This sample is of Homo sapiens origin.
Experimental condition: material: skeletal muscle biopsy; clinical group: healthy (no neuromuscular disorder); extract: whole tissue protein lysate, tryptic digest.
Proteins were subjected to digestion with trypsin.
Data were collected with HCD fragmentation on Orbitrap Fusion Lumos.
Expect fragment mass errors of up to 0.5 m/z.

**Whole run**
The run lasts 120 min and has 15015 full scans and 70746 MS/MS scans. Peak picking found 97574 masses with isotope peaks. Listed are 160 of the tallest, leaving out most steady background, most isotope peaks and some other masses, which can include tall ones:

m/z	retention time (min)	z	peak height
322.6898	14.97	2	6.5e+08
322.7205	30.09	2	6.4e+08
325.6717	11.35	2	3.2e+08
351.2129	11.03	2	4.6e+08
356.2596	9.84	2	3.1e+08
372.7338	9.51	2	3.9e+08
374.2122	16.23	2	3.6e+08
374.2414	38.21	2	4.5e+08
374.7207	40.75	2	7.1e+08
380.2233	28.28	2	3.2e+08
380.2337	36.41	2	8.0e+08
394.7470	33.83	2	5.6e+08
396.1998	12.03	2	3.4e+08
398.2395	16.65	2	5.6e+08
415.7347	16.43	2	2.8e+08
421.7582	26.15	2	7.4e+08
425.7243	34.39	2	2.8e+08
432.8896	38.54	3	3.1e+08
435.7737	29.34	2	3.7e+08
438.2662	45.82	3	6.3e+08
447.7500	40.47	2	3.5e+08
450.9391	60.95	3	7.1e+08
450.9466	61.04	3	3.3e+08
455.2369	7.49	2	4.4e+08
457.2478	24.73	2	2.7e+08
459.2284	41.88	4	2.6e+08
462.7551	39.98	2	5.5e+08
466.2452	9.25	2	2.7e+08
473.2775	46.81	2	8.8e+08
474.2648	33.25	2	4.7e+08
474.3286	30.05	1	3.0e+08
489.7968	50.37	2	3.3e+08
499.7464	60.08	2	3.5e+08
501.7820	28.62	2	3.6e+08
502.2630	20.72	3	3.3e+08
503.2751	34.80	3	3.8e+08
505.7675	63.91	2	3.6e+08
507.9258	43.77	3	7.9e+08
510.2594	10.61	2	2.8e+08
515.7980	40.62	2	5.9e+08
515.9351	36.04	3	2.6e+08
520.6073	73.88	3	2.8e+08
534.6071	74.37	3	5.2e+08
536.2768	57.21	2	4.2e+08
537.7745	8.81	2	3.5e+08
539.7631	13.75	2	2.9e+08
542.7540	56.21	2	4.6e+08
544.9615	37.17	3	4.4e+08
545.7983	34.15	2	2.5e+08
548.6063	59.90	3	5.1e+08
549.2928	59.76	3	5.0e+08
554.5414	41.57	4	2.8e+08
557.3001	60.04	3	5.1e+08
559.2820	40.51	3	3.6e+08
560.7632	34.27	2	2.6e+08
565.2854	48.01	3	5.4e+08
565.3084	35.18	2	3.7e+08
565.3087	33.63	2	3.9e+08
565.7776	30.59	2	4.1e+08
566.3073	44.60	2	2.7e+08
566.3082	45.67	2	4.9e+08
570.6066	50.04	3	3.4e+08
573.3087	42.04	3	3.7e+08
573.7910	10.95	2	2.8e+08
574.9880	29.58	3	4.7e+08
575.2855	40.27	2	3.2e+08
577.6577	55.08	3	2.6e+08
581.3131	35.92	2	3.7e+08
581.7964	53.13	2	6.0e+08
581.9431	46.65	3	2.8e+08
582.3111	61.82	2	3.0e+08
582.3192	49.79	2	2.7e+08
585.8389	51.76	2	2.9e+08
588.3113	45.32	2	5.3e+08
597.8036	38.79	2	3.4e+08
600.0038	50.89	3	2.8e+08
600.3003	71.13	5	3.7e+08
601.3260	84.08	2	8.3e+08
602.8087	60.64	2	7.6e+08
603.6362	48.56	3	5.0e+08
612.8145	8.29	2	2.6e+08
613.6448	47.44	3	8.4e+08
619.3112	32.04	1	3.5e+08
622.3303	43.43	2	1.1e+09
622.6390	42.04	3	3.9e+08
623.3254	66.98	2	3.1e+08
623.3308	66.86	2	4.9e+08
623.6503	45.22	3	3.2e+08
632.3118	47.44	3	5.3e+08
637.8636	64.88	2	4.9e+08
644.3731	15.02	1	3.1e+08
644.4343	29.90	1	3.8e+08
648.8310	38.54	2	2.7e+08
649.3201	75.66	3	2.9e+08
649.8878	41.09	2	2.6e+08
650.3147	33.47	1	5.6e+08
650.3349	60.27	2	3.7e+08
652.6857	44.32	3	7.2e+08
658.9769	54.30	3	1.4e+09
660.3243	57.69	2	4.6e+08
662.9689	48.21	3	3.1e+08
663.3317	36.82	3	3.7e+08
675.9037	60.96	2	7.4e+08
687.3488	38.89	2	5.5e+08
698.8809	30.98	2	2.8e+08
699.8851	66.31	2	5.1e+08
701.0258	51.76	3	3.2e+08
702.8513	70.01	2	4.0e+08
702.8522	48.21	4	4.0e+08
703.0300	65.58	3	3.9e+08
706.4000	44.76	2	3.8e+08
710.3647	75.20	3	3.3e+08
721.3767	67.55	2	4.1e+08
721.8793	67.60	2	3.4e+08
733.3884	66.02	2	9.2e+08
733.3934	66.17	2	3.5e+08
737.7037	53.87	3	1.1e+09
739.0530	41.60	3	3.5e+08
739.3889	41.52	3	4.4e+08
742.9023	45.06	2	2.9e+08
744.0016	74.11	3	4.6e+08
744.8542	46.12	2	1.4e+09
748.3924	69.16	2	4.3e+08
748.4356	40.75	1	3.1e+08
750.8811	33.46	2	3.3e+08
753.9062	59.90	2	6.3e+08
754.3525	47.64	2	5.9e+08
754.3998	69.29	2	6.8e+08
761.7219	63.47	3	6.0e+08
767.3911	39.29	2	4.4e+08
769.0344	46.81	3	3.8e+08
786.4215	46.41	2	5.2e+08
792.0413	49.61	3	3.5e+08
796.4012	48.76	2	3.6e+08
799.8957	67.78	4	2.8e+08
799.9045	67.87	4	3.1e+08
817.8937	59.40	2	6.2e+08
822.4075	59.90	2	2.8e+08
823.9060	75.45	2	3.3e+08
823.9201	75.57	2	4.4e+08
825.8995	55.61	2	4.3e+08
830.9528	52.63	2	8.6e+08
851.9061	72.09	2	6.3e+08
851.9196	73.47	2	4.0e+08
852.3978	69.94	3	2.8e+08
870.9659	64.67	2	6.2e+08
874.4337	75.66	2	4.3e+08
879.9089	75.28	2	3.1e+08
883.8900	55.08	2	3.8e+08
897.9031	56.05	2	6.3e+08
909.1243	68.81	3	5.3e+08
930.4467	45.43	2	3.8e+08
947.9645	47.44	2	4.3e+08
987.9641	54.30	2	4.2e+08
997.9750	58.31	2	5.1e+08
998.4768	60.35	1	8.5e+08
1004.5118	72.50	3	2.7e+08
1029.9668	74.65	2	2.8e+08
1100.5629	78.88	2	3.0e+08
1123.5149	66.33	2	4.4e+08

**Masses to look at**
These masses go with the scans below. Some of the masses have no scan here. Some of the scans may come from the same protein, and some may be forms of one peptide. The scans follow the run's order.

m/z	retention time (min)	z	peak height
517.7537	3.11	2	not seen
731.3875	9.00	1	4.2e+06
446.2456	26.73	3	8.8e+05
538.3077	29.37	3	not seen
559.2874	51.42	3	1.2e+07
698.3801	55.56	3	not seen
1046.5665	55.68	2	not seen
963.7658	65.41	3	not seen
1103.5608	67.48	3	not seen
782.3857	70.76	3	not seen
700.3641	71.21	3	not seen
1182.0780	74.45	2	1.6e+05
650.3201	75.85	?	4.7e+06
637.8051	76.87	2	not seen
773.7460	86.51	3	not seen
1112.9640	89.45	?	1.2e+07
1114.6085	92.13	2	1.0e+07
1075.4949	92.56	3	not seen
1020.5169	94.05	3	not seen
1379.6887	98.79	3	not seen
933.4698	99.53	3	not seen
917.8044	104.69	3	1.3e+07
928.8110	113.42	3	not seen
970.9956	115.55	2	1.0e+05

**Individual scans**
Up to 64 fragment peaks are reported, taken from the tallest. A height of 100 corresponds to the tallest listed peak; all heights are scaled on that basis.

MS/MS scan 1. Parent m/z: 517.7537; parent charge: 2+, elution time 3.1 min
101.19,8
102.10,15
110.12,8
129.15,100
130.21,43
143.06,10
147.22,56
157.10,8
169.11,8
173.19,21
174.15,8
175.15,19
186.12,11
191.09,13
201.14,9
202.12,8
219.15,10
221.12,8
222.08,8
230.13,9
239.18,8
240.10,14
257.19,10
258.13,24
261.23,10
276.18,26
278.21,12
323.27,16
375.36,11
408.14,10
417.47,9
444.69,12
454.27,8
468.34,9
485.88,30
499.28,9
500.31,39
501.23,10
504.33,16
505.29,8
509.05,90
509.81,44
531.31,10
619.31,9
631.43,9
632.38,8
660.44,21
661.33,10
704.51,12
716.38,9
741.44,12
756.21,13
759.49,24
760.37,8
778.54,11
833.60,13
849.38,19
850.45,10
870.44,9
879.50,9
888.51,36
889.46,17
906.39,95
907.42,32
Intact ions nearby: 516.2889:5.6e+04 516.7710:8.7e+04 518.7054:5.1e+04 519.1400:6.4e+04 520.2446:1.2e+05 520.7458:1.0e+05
Candidate: KGTEDEVEK
Confidence: 0.99
Source protein: Tropomyosin beta chain (TPM2, P07951)
Fragment matches: 101.19 = a1, 129.15 = y1-H2O, 147.22 = y1, 169.11 = b2-NH3, 186.12 = b2, 276.18 = y2, 375.36 = y3, 504.33 = y4, 509.05 = precursor-H2O++, 531.31 = b5, 619.31 = y5, 660.44 = b6, 661.33 = b6 M+1, 741.44 = b7-H2O, 759.49 = b7, 760.37 = b7 M+1, 849.38 = y7, 850.45 = y7 M+1, 870.44 = b8-H2O, 888.51 = b8, 889.46 = b8 M+1, 906.39 = y8, 907.42 = y8 M+1

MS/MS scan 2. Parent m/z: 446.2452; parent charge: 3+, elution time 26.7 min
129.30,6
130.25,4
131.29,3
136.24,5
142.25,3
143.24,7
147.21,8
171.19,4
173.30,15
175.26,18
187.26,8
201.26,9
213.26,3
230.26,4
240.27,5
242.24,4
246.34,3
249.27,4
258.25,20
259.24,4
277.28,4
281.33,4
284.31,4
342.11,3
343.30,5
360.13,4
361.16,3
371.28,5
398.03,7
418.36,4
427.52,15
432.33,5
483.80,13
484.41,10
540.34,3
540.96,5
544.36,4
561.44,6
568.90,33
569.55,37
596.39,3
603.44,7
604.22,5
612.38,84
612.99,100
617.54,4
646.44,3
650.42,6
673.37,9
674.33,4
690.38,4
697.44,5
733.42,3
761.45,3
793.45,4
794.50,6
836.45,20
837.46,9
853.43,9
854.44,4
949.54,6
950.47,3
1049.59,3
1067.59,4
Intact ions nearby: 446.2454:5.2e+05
Candidate: (-17.03)-QQEDKLQPVLR
Confidence: 0.50
Alternative assignments: EAVAIC(+57.02)KGFLTK [0.10]; another sequence or form [0.40]
Source protein: Inhibitory synaptic factor 2A (INSYN2A, Q6ZSG2), if the peptide is right
Fragment matches, assuming the first: 175.26 = y1, 240.27 = b2, 427.52 = y7++ or b7++, 484.41 = y4, 612.38 = y5 or b5, 612.99 = y10++, 836.45 = b7-NH3 or y7-NH3, 853.43 = b7, 854.44 = b7 M+1, 1049.59 = b9

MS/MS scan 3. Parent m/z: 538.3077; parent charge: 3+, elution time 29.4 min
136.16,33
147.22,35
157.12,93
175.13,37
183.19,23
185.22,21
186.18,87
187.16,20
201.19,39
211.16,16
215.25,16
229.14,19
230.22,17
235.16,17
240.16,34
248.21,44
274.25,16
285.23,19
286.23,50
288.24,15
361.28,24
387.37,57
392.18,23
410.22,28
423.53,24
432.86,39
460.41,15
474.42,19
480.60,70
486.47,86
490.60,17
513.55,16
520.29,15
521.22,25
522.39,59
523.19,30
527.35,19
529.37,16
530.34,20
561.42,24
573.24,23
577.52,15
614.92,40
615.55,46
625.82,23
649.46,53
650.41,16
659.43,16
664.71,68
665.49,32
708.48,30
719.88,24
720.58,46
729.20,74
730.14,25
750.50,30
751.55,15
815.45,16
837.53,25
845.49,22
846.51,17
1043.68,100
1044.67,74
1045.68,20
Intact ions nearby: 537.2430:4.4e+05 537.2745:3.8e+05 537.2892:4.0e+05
Candidate: GVEVGKPTHFTVLTK
Confidence: 0.99
Source protein: Filamin-C (FLNC, Q14315)
Fragment matches: 147.22 = y1, 157.12 = b2, 248.21 = y2, 286.23 = b3, 361.28 = y3, 423.53 = y7++, 460.41 = y4, 486.47 = y13+++, 513.55 = y9-H2O++ or y14-H2O+++, 522.39 = y9++, 561.42 = y5, 577.52 = b11++ or y10-H2O++, 614.92 = y11++, 664.71 = y12++, 708.48 = y6, 729.20 = y13++, 845.49 = y7, 1043.68 = y9, 1044.67 = y9 M+1

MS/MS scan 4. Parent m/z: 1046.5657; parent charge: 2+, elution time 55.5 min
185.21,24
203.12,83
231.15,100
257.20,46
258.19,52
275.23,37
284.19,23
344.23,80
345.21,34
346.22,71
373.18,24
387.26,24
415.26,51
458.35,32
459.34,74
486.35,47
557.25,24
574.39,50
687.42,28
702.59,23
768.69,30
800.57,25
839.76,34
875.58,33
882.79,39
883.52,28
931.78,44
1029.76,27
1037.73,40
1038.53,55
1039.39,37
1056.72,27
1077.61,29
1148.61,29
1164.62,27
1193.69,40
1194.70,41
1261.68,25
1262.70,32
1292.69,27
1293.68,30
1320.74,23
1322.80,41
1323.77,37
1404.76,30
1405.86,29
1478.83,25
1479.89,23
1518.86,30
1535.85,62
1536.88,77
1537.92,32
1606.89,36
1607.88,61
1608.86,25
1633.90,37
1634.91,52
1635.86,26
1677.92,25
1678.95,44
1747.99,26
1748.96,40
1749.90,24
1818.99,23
Candidate: MVLAAAGGVEHQQLLDLAQK
Confidence: 0.99
Source protein: Cytochrome b-c1 complex subunit 1, mitochondrial (UQCRC1, P31930)
Fragment matches: 203.12 = a2, 231.15 = b2, 257.20 = y2-H2O, 258.19 = y2-NH3, 275.23 = y2, 344.23 = b3, 346.22 = y3, 387.26 = a4, 415.26 = b4, 458.35 = a5, 459.34 = y4, 486.35 = b5, 557.25 = b6, 574.39 = y5, 687.42 = y6, 702.59 = y12-H2O++, 768.69 = y14++, 800.57 = y7, 839.76 = y16++, 931.78 = y18++, 1037.73 = precursor-H2O++, 1056.72 = y9, 1164.62 = b12, 1193.69 = y10, 1292.69 = b13, 1322.80 = y11, 1323.77 = y11 M+1, 1478.83 = y13, 1479.89 = y13 M+1, 1518.86 = b15, 1535.85 = y14, 1606.89 = y15, 1633.90 = b16, 1677.92 = y16, 1748.96 = y17, 1749.90 = y17 M+1

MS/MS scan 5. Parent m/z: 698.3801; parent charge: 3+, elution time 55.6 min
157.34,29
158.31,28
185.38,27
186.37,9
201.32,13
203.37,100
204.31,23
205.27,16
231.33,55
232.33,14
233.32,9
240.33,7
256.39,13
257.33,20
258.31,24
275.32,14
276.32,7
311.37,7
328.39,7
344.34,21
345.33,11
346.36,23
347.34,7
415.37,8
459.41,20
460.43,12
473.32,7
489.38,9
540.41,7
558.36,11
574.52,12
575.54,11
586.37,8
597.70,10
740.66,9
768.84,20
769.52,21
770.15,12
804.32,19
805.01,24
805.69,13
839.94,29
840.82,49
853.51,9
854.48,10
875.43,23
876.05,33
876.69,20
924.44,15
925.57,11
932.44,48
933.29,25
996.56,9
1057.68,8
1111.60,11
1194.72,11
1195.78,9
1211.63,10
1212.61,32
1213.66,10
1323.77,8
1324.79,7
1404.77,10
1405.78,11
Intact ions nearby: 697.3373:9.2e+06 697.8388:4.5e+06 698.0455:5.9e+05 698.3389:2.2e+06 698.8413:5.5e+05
Candidate: MVLAAAGGVEHQ(+0.98)QLLDLAQK
Confidence: 0.40
Alternative assignments: MVLAAAGGVEHQQ(+0.98)LLDLAQK [0.35]; another sequence or form [0.25]
Source protein: Cytochrome b-c1 complex subunit 1, mitochondrial (UQCRC1, P31930), if the peptide is right
Fragment matches, assuming the first: 203.37 = a2, 231.33 = b2, 257.33 = y2-H2O, 258.31 = y2-NH3, 275.32 = y2, 328.39 = y3-H2O, 344.34 = b3, 346.36 = y3, 415.37 = b4, 459.41 = y4, 540.41 = b6-NH3, 574.52 = y5, 586.37 = a7, 740.66 = y13++, 768.84 = y14++, 839.94 = y16++, 875.43 = y17++, 932.44 = y18++, 1057.68 = y9, 1194.72 = y10, 1195.78 = y10 M+1, 1323.77 = y11, 1324.79 = y11 M+1

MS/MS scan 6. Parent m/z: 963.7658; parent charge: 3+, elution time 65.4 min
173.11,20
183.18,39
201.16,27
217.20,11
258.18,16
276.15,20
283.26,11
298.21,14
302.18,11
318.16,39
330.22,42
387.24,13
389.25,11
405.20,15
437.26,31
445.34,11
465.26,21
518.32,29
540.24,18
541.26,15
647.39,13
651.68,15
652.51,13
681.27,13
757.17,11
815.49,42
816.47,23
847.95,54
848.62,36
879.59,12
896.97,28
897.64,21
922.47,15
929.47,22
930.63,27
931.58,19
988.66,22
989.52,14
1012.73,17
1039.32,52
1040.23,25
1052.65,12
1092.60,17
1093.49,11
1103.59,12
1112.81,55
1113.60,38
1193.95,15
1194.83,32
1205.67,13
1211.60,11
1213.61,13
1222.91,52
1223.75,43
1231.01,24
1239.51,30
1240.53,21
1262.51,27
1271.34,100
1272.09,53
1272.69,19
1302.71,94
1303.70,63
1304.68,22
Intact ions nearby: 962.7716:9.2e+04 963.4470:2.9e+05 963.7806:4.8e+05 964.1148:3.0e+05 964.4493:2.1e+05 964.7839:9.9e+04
Candidate: VTFPGYFTDSC(+57.02)SSHPLYN(+0.98)PAELEEK
Confidence: 0.20
Alternative assignments: VTFPGYFTDSC(+57.02)SSHPLYNPAELEEK with an M+1 precursor [0.10]; another sequence or form [0.70]
Source protein: Isopentenyl-diphosphate delta-isomerase 2 (IDI2, Q9BXS1), if the peptide is right
Fragment matches, assuming the first: 173.11 = a2, 183.18 = b2-H2O, 201.16 = b2, 258.18 = y2-H2O, 276.15 = y2, 330.22 = b3-H2O, 387.24 = y3-H2O, 405.20 = y3, 445.34 = b4, 518.32 = y4, 647.39 = y5, 815.49 = y7, 816.47 = y7 M+1, 922.47 = y16-H2O++, 930.63 = y8, 1039.32 = y18++, 1112.81 = y19++, 1194.83 = y20++, 1222.91 = y21++, 1271.34 = y22++, 1303.70 = y11, 1304.68 = y11 M+1

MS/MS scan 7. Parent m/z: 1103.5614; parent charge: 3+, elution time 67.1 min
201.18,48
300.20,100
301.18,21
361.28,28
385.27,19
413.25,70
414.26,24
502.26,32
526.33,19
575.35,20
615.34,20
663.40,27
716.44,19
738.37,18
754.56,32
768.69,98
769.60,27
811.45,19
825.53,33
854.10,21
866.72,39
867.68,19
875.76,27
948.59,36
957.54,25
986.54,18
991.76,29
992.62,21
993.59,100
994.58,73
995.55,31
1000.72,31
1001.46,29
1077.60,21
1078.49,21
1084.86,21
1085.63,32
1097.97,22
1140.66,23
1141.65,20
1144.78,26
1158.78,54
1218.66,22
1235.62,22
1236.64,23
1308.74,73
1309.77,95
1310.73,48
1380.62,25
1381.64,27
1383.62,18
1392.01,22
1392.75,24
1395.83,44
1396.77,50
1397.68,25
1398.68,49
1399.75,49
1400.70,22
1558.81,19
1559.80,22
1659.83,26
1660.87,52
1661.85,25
Candidate: AEVLIHNN(+0.98)ADGTYHITYSPAFPGTYTITIK
Confidence: 0.40
Alternative assignments: AEVLIHN(+0.98)NADGTYHITYSPAFPGTYTITIK [0.40]; AEVLIHNNADGTYHITYSPAFPGTYTITIK with an M+1 precursor [0.05]
Source protein: Filamin-C (FLNC, Q14315)
Fragment matches, assuming the first: 201.18 = b2, 300.20 = b3, 361.28 = y3, 385.27 = a4, 413.25 = b4, 414.26 = b4 M+1, 526.33 = b5, 575.35 = y5, 663.40 = b6, 825.53 = b15++, 948.59 = b17-H2O++, 957.54 = b17++, 993.59 = y9, 994.58 = y9 M+1, 1000.72 = b18++, 1078.49 = b10, 1097.97 = precursor-H2O+++, 1140.66 = y10, 1141.65 = y10 M+1, 1158.78 = b21++, 1218.66 = b12-H2O, 1235.62 = b23++, 1236.64 = b12, 1308.74 = y12, 1381.64 = b13-H2O, 1395.83 = y13, 1558.81 = y14, 1559.80 = y14 M+1, 1659.83 = y15

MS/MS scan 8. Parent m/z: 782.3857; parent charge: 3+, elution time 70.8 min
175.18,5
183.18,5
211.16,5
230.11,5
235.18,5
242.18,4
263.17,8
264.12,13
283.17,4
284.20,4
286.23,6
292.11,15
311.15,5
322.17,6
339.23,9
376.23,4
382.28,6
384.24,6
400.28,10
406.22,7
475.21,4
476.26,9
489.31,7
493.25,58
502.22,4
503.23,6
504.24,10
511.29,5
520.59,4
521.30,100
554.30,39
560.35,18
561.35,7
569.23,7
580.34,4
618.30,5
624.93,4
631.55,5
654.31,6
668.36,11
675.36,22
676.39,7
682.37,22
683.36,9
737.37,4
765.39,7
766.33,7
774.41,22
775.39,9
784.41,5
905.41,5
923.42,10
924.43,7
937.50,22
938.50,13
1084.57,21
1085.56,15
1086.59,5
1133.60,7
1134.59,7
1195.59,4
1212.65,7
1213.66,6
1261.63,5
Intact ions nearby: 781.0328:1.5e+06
Candidate: YD(-18.01)GNHIPGSPLQFYVDAINSR
Confidence: 0.80
Alternative assignments: another sequence or form [0.20]
Source protein: Filamin-C (FLNC, Q14315), if the peptide is right
Fragment matches: 175.18 = y1, 376.23 = y3, 489.31 = y4, 560.35 = y5, 561.35 = y5 M+1, 569.23 = b5, 631.55 = b12++, 675.36 = y6, 676.39 = y6 M+1, 682.37 = b6, 683.36 = b6 M+1, 774.41 = y7, 775.39 = y7 M+1, 905.41 = b9-H2O, 923.42 = b9, 937.50 = y8, 938.50 = y8 M+1, 1084.57 = y9, 1085.56 = y9 M+1, 1133.60 = b11, 1195.59 = y10-NH3, 1212.65 = y10, 1213.66 = y10 M+1, 1261.63 = b12

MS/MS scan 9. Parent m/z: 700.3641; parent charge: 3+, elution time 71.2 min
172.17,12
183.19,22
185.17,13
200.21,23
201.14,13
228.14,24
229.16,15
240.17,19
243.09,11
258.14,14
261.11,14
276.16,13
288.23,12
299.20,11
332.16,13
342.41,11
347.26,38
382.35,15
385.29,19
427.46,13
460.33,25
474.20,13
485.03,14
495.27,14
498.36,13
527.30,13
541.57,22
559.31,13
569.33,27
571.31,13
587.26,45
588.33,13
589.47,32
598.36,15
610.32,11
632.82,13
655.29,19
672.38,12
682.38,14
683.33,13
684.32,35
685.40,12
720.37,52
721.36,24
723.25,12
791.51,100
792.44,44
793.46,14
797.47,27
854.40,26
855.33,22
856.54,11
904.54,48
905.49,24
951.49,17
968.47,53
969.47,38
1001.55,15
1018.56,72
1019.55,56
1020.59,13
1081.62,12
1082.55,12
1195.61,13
Candidate: no peptide assigned

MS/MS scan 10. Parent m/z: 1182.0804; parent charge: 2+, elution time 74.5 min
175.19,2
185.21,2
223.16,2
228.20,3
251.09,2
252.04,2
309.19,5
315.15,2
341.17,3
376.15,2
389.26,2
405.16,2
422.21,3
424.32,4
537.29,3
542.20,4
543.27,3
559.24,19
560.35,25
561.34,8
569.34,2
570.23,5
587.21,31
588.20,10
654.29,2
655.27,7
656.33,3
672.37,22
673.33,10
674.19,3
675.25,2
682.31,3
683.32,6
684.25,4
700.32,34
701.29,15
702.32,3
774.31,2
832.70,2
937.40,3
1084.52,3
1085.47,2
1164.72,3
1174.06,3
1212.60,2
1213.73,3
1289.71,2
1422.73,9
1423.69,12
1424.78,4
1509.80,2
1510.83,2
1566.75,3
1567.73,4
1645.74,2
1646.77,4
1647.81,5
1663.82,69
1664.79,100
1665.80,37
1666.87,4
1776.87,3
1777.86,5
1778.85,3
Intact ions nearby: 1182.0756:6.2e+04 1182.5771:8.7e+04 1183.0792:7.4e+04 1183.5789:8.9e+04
Candidate: YDGNHIPGSPLQFYVDAINSR
Confidence: 0.99
Source protein: Filamin-C (FLNC, Q14315)
Fragment matches: 175.19 = y1, 251.09 = a2, 376.15 = y3, 422.21 = a4, 542.20 = y5-H2O, 559.24 = a5, 560.35 = y5, 561.34 = y5 M+1, 569.34 = b5-H2O, 570.23 = b5-NH3, 587.21 = b5, 588.20 = b5 M+1, 654.29 = y11-H2O++, 672.37 = a6, 682.31 = b6-H2O, 683.32 = b6-NH3, 684.25 = b6-NH3 M+1, 700.32 = b6, 701.29 = b6 M+1, 774.31 = y7, 937.40 = y8, 1084.52 = y9, 1212.60 = y10, 1422.73 = y12, 1509.80 = y13, 1510.83 = y13 M+1, 1566.75 = y14, 1645.74 = y15-H2O, 1646.77 = y15-NH3, 1647.81 = y15-NH3 M+1, 1663.82 = y15, 1776.87 = y16

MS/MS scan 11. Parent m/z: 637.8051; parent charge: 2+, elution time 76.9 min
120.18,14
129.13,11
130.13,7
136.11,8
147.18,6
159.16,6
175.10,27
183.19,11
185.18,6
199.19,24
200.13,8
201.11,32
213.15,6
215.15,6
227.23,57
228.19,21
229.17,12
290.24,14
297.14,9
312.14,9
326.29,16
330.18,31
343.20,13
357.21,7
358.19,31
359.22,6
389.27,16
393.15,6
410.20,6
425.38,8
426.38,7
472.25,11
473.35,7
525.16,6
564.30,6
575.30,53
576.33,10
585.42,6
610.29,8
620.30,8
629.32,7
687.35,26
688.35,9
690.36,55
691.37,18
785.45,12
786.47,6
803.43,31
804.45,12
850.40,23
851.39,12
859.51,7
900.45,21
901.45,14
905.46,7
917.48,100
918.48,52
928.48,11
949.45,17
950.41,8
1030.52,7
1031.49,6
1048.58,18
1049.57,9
Candidate: (+42.01)-SDINLDWVDR
Confidence: 0.99
Source protein: Isopentenyl-diphosphate delta-isomerase 2 (IDI2, Q9BXS1)
Fragment matches: 159.16 = W immonium, 175.10 = y1, 227.23 = b2-H2O, 290.24 = y2, 330.18 = a3, 358.19 = b3, 359.22 = b3 M+1, 389.27 = y3, 472.25 = b4, 564.30 = y9-H2O++, 575.30 = y4, 576.33 = y4 M+1, 585.42 = b5, 690.36 = y5, 691.37 = y5 M+1, 785.45 = y6-H2O, 803.43 = y6, 804.45 = y6 M+1, 900.45 = y7-NH3, 901.45 = y7-NH3 M+1, 917.48 = y7, 918.48 = y7 M+1, 1030.52 = y8

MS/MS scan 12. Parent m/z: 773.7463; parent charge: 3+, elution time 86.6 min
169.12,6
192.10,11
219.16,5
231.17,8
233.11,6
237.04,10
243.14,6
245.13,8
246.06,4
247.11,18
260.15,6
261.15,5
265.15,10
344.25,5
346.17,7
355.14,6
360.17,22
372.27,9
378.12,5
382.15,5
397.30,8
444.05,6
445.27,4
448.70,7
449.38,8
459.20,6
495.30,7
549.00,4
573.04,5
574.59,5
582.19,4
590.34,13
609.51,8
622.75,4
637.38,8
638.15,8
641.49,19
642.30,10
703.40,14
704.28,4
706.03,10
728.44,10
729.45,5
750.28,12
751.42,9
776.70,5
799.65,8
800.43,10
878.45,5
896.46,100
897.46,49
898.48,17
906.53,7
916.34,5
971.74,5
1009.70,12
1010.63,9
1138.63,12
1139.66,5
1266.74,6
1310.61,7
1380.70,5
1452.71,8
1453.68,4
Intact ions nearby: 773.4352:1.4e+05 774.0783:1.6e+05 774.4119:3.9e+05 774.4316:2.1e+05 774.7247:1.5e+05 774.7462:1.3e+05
Candidate: YTIMVLFANQEIPASPFHIK
Confidence: 0.99
Source protein: Filamin-C (FLNC, Q14315)
Fragment matches: 237.04 = a2, 243.14 = y2-NH3, 247.11 = b2-H2O, 260.15 = y2, 265.15 = b2, 360.17 = b3-H2O, 378.12 = b3, 397.30 = y3, 590.34 = b5-H2O, 641.49 = y5, 642.30 = y5 M+1, 703.40 = b6-H2O or b12-H2O++, 728.44 = y6, 729.45 = y6 M+1, 799.65 = y7, 878.45 = y8-H2O, 896.46 = y8, 897.46 = y8 M+1, 971.74 = y17++, 1009.70 = y9, 1010.63 = y9 M+1, 1138.63 = y10, 1139.66 = y10 M+1, 1266.74 = y11, 1310.61 = b11, 1380.70 = y12

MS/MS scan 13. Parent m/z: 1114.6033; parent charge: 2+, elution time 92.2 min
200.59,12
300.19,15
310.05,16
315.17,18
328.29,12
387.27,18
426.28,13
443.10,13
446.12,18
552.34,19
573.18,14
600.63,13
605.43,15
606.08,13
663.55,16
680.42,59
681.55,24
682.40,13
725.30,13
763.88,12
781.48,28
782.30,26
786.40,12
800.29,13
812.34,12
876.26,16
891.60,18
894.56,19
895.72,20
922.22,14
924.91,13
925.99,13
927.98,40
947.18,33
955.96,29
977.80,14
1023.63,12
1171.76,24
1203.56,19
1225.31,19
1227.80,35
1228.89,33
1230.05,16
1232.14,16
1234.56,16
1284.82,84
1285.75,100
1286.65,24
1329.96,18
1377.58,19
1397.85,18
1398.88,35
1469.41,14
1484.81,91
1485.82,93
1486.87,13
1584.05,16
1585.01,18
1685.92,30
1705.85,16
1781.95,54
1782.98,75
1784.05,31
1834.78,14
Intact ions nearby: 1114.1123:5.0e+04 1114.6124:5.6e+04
Candidate: MSVQPTVSLGGFEITPPVVLR with an M+1 precursor
Confidence: 0.20
Alternative assignments: MSVQ(+0.98)PTVSLGGFEITPPVVLR [0.05]; another sequence or form [0.75]
Source protein: Nucleophosmin (NPM1, P06748), if the peptide is right
Fragment matches, assuming the first: 300.19 = b3-H2O, 387.27 = y3, 446.12 = b4, 605.43 = y11-H2O++, 680.42 = y6, 681.55 = y6 M+1, 725.30 = b7-H2O, 781.48 = y7, 812.34 = b8-H2O, 891.60 = y17++, 894.56 = y8, 1023.63 = y9, 1227.80 = y11, 1228.89 = y11 M+1, 1284.82 = y12, 1397.85 = y13, 1484.81 = y14, 1485.82 = y14 M+1, 1584.05 = y15, 1585.01 = y15 M+1, 1781.95 = y17

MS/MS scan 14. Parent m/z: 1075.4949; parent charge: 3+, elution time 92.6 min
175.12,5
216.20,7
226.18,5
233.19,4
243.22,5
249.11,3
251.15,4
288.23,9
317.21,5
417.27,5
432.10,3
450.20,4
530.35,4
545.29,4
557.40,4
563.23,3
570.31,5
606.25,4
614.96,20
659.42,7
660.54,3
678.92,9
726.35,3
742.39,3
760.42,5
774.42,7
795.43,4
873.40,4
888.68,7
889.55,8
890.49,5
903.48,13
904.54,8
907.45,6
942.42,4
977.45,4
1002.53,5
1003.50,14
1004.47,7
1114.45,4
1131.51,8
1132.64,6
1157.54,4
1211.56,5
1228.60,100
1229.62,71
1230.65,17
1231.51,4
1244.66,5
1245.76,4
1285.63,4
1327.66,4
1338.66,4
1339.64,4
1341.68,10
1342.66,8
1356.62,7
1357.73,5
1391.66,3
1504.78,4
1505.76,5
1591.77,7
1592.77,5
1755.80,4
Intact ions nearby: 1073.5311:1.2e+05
Candidate: SQTSQDLFSYQALYSYIPQNDDELELR with an M+1 precursor
Confidence: 0.25
Alternative assignments: SQTSQDLFSYQALYSYIPQ(+0.98)NDDELELR [0.25]; SQTSQDLFSYQALYSYIPQN(+0.98)DDELELR [0.15]; another sequence or form [0.35]
Source protein: Sorbin and SH3 domain-containing protein 1 (SORBS1, Q9BX66), if the peptide is right
Fragment matches, assuming the first: 175.12 = y1, 216.20 = b2, 288.23 = y2, 317.21 = b3, 417.27 = y3, 530.35 = y4, 614.96 = y10++, 659.42 = y5, 660.54 = y5 M+1, 678.92 = b12++, 726.35 = b13-H2O++, 742.39 = b7-H2O, 760.42 = b7, 774.42 = y6, 889.55 = y7, 907.45 = b8, 977.45 = b9-NH3, 1003.50 = y8, 1004.47 = y8 M+1, 1114.45 = y9-NH3, 1131.51 = y9, 1132.64 = y9 M+1, 1157.54 = b10, 1211.56 = y10-NH3, 1228.60 = y10, 1229.62 = y10 M+1, 1285.63 = b11, 1341.68 = y11, 1342.66 = y11 M+1, 1356.62 = b12, 1357.73 = b12 M+1, 1591.77 = y13, 1592.77 = y13 M+1

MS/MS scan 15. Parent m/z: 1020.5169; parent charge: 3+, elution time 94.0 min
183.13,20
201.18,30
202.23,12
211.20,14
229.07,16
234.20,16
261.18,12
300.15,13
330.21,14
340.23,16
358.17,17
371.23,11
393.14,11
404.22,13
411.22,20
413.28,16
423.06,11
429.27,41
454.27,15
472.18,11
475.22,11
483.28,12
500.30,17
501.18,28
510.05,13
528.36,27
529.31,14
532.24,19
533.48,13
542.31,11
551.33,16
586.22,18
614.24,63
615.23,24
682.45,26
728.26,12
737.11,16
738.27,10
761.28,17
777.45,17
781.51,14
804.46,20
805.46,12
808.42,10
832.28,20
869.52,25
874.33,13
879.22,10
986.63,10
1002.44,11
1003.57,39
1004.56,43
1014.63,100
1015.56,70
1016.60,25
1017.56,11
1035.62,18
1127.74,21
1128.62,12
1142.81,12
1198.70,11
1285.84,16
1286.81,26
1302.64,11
Candidate: EVEAVIPDHC(+47.98)IFASNTSALPISEIAAVSK
Confidence: 0.80
Alternative assignments: another sequence or form [0.20]
Source protein: Trifunctional enzyme subunit alpha, mitochondrial (HADHA, P40939), if the peptide is right
Fragment matches: 201.18 = a2, 211.20 = b2-H2O, 234.20 = y2, 330.21 = a3, 340.23 = b3-H2O, 358.17 = b3, 404.22 = y4, 411.22 = b4-H2O, 429.27 = b4, 475.22 = y5, 500.30 = a5, 528.36 = b5, 804.46 = y8, 805.46 = y8 M+1, 1014.63 = y10, 1015.56 = y10 M+1, 1035.62 = y20++, 1127.74 = y11, 1198.70 = y12, 1285.84 = y13

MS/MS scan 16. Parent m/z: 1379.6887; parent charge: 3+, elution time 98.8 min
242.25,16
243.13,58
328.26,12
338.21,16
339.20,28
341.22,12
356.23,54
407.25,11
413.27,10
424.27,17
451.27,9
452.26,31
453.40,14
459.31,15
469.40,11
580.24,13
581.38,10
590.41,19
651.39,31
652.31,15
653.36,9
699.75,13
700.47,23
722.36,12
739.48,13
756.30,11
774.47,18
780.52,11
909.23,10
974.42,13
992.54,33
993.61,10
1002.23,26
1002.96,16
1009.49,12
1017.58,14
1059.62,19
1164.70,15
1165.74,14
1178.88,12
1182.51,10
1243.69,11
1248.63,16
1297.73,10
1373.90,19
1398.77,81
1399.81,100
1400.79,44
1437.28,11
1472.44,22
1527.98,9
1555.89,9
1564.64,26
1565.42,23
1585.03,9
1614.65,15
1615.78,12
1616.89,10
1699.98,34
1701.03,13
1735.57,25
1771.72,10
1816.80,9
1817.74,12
Candidate: QNLLQAAGNVGQASGELLQQ(+0.98)IGESDTDPHFQDALMQLAK
Confidence: 0.25
Alternative assignments: QNLLQAAGNVGQASGELLQ(+0.98)QIGESDTDPHFQDALMQLAK [0.25]; QNLLQAAGNVGQASGELLQQIGESDTDPHFQDALMQLAK with an M+1 precursor [0.15]; QNLLQ(+0.98)AAGNVGQASGELLQQIGESDTDPHFQDALMQLAK [0.05]; another sequence or form [0.30]
Source protein: Talin-1 (TLN1, Q9Y490), if the peptide is right
Fragment matches, assuming the first: 243.13 = b2, 328.26 = a3, 338.21 = b3-H2O, 339.20 = b3-NH3, 356.23 = b3, 451.27 = b4-H2O, 452.26 = b4-NH3, 459.31 = y4, 469.40 = b4, 580.24 = b5-NH3, 590.41 = y5, 651.39 = y11++ or b6-NH3, 722.36 = b7-NH3, 739.48 = b7, 774.47 = y7, 909.23 = y16++, 992.54 = b10-NH3, 993.61 = b10-NH3 M+1, 1002.23 = y18++, 1009.49 = b10, 1017.58 = y9, 1164.70 = y10, 1243.69 = y22++, 1248.63 = b13-NH3, 1373.90 = precursor-H2O+++, 1398.77 = y12, 1472.44 = y27++, 1555.89 = y29-H2O++, 1564.64 = y29++, 1614.65 = y30++ or y14, 1699.98 = y32++, 1735.57 = y33++, 1816.80 = y16, 1817.74 = y16 M+1

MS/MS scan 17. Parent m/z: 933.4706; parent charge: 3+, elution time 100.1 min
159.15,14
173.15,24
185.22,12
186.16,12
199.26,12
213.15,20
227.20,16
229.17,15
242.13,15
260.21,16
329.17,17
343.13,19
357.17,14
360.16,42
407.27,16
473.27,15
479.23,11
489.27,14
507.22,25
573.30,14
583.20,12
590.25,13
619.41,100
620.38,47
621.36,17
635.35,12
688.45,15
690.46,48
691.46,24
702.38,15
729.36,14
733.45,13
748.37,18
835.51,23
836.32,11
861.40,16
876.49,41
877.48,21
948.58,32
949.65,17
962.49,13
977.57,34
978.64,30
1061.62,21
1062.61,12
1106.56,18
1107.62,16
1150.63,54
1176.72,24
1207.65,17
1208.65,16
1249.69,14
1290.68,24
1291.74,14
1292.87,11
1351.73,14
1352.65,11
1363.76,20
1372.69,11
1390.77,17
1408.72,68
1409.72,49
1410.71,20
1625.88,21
Candidate: SLKPFDFILDN(+0.98)VGGSTETWAPDFLK
Confidence: 0.70
Alternative assignments: SLKPFDFILDNVGGSTETWAPDFLK with an M+1 precursor [0.20]
Source protein: NAD(P)H oxidoreductase RTN4IP1, mitochondrial (RTN4IP1, Q8WWV3)
Fragment matches, assuming the first: 159.15 = W immonium, 173.15 = a2, 260.21 = y2, 329.17 = b3, 407.27 = y3, 489.27 = y8++, 573.30 = b5, 619.41 = y5, 620.38 = y5 M+1, 688.45 = b6, 690.46 = y6, 691.46 = y6 M+1, 835.51 = b7, 836.32 = b7 M+1, 876.49 = y7, 877.48 = y7 M+1, 948.58 = b8, 949.65 = b8 M+1, 977.57 = y8, 1061.62 = b9, 1062.61 = b9 M+1, 1106.56 = y9, 1176.72 = b10, 1207.65 = y10, 1208.65 = y10 M+1, 1290.68 = y23-H2O++, 1351.73 = y12, 1352.65 = y12 M+1, 1390.77 = b12, 1408.72 = y13, 1409.72 = y13 M+1

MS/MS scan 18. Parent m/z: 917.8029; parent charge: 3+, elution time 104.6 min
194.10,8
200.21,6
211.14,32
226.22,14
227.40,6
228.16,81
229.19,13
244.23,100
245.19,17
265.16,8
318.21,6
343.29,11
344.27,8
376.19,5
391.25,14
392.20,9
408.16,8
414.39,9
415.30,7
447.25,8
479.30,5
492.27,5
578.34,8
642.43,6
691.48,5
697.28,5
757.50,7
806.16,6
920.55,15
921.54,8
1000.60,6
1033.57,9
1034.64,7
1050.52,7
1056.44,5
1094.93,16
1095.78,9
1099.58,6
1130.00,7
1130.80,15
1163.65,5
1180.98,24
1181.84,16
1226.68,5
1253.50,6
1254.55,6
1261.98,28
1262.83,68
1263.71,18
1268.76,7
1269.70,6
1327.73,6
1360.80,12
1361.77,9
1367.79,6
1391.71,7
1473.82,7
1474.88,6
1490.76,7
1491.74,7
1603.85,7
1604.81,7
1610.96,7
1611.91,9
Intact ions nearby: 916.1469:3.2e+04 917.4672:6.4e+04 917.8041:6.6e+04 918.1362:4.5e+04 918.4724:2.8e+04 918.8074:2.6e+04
Candidate: VQYTAYEEGVHLVEVLYDEVAVPK with an M+1 precursor
Confidence: 0.55
Alternative assignments: another sequence or form [0.45]
Source protein: Filamin-C (FLNC, Q14315), if the peptide is right
Fragment matches: 200.21 = a2, 211.14 = b2-NH3, 226.22 = y2-H2O, 228.16 = b2, 244.23 = y2, 343.29 = y3, 391.25 = b3, 414.39 = y4, 492.27 = b4, 642.43 = y6, 757.50 = y7, 806.16 = y14++, 920.55 = y8, 921.54 = y8 M+1, 1033.57 = y9, 1034.64 = y9 M+1, 1094.93 = y19++, 1130.00 = y20++, 1180.98 = y21++, 1261.98 = y22++, 1360.80 = y12, 1361.77 = y12 M+1, 1473.82 = y13, 1474.88 = y13 M+1, 1610.96 = y14

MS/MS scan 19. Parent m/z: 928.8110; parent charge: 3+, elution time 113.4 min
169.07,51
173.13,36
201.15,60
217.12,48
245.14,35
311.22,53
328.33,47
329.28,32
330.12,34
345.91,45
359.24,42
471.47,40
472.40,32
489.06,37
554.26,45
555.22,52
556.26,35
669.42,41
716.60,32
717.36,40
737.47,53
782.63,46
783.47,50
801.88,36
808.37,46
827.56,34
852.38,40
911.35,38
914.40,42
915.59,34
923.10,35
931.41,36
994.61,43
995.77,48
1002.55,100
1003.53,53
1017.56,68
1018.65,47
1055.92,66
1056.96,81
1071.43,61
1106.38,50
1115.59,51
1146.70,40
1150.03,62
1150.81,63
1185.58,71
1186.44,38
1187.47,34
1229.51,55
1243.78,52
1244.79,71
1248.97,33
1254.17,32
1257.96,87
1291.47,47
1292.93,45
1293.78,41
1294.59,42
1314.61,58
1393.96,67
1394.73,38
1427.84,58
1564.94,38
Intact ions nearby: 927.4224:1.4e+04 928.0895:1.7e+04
Candidate: EAAGSASAAELVYHLAGALGTELQDLAR
Confidence: 0.99
Source protein: Rab-interacting lysosomal protein (RILP, Q96NA2)
Fragment matches: 173.13 = a2, 201.15 = b2, 311.22 = b4-H2O, 359.24 = y3, 914.40 = y17++, 923.10 = precursor-H2O+++, 1002.55 = y9, 1003.53 = y9 M+1, 1106.38 = y21++, 1115.59 = y10, 1150.03 = y22++, 1185.58 = y23++, 1243.78 = y12, 1292.93 = y26++, 1314.61 = y13, 1427.84 = y14, 1564.94 = y15

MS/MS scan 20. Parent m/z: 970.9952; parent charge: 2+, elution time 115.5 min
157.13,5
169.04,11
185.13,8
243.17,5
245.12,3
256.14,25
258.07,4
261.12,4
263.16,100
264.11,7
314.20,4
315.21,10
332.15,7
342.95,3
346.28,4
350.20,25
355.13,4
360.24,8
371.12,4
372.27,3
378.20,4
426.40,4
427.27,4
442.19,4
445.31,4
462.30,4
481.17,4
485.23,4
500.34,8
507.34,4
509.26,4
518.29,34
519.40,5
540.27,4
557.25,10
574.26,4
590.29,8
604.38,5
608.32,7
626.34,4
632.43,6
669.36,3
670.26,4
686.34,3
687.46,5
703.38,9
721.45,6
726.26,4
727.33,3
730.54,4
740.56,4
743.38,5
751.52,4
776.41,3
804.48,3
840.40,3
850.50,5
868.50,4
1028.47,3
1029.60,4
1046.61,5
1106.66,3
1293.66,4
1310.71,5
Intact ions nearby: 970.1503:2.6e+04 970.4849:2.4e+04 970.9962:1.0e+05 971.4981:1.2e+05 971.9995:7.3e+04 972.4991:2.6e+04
Compared with scan 12, this peptide measures about 378.24 Da lighter. Shared peaks include scan 12's b3 and b11. Moved by the same mass: that scan's y5 to 263.16 (y2 here), y8 to 518.29 (y5 here).
Candidate: YTIMVLFANQEIPASPF
Confidence: 0.99
Source protein: Filamin-C (FLNC, Q14315)
Fragment matches: 245.12 = y2-H2O, 263.16 = y2, 332.15 = y3-H2O, 350.20 = y3 or a3, 360.24 = b3-H2O, 378.20 = b3, 500.34 = y5-H2O, 509.26 = b4, 518.29 = y5, 519.40 = y5 M+1, 590.29 = b5-H2O, 608.32 = b5, 703.38 = b6-H2O, 721.45 = b6, 840.40 = a7, 850.50 = b7-H2O, 868.50 = b7, 1293.66 = b11-NH3, 1310.71 = b11

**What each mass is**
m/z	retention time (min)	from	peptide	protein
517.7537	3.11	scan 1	KGTEDEVEK	TPM2
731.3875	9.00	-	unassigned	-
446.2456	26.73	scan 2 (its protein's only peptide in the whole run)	(-17.03)-QQEDKLQPVLR (only a guess)	INSYN2A, if the peptide is right (rests on one peptide)
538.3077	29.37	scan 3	GVEVGKPTHFTVLTK	FLNC
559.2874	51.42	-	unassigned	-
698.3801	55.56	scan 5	MVLAAAGGVEHQ(+0.98)QLLDLAQK (only a guess)	UQCRC1, if the peptide is right
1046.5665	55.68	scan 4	MVLAAAGGVEHQQLLDLAQK	UQCRC1
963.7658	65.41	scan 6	VTFPGYFTDSC(+57.02)SSHPLYN(+0.98)PAELEEK (only a guess)	IDI2, if the peptide is right
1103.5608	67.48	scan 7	AEVLIHNN(+0.98)ADGTYHITYSPAFPGTYTITIK (modification uncertain)	FLNC
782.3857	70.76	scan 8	YD(-18.01)GNHIPGSPLQFYVDAINSR (uncertain)	FLNC, if the peptide is right
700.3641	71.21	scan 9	unassigned	-
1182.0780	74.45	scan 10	YDGNHIPGSPLQFYVDAINSR	FLNC
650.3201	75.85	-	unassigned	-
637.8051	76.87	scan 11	(+42.01)-SDINLDWVDR	IDI2
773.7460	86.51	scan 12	YTIMVLFANQEIPASPFHIK	FLNC
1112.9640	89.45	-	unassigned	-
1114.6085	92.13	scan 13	MSVQPTVSLGGFEITPPVVLR with an M+1 precursor (only a guess)	NPM1, if the peptide is right
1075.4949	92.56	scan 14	SQTSQDLFSYQALYSYIPQNDDELELR with an M+1 precursor (only a guess)	SORBS1, if the peptide is right
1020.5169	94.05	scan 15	EVEAVIPDHC(+47.98)IFASNTSALPISEIAAVSK (uncertain)	HADHA, if the peptide is right
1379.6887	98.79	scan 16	QNLLQAAGNVGQASGELLQQ(+0.98)IGESDTDPHFQDALMQLAK (only a guess)	TLN1, if the peptide is right
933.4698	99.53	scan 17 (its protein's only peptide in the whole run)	SLKPFDFILDN(+0.98)VGGSTETWAPDFLK (uncertain)	RTN4IP1 (rests on one peptide)
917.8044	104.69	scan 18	VQYTAYEEGVHLVEVLYDEVAVPK with an M+1 precursor (uncertain)	FLNC, if the peptide is right
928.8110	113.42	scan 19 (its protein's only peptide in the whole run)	EAAGSASAAELVYHLAGALGTELQDLAR	RILP (rests on one peptide)
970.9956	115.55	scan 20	YTIMVLFANQEIPASPF	FLNC

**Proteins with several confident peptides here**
- Scans 3, 7, 10, 12 and 20: 5 peptides of Filamin-C (FLNC, Q14315). These scans cover residues 841-860, 881-895, 1200-1229 and 1840-1860 of its 2725 residues. Scans 8 and 18 may belong here too.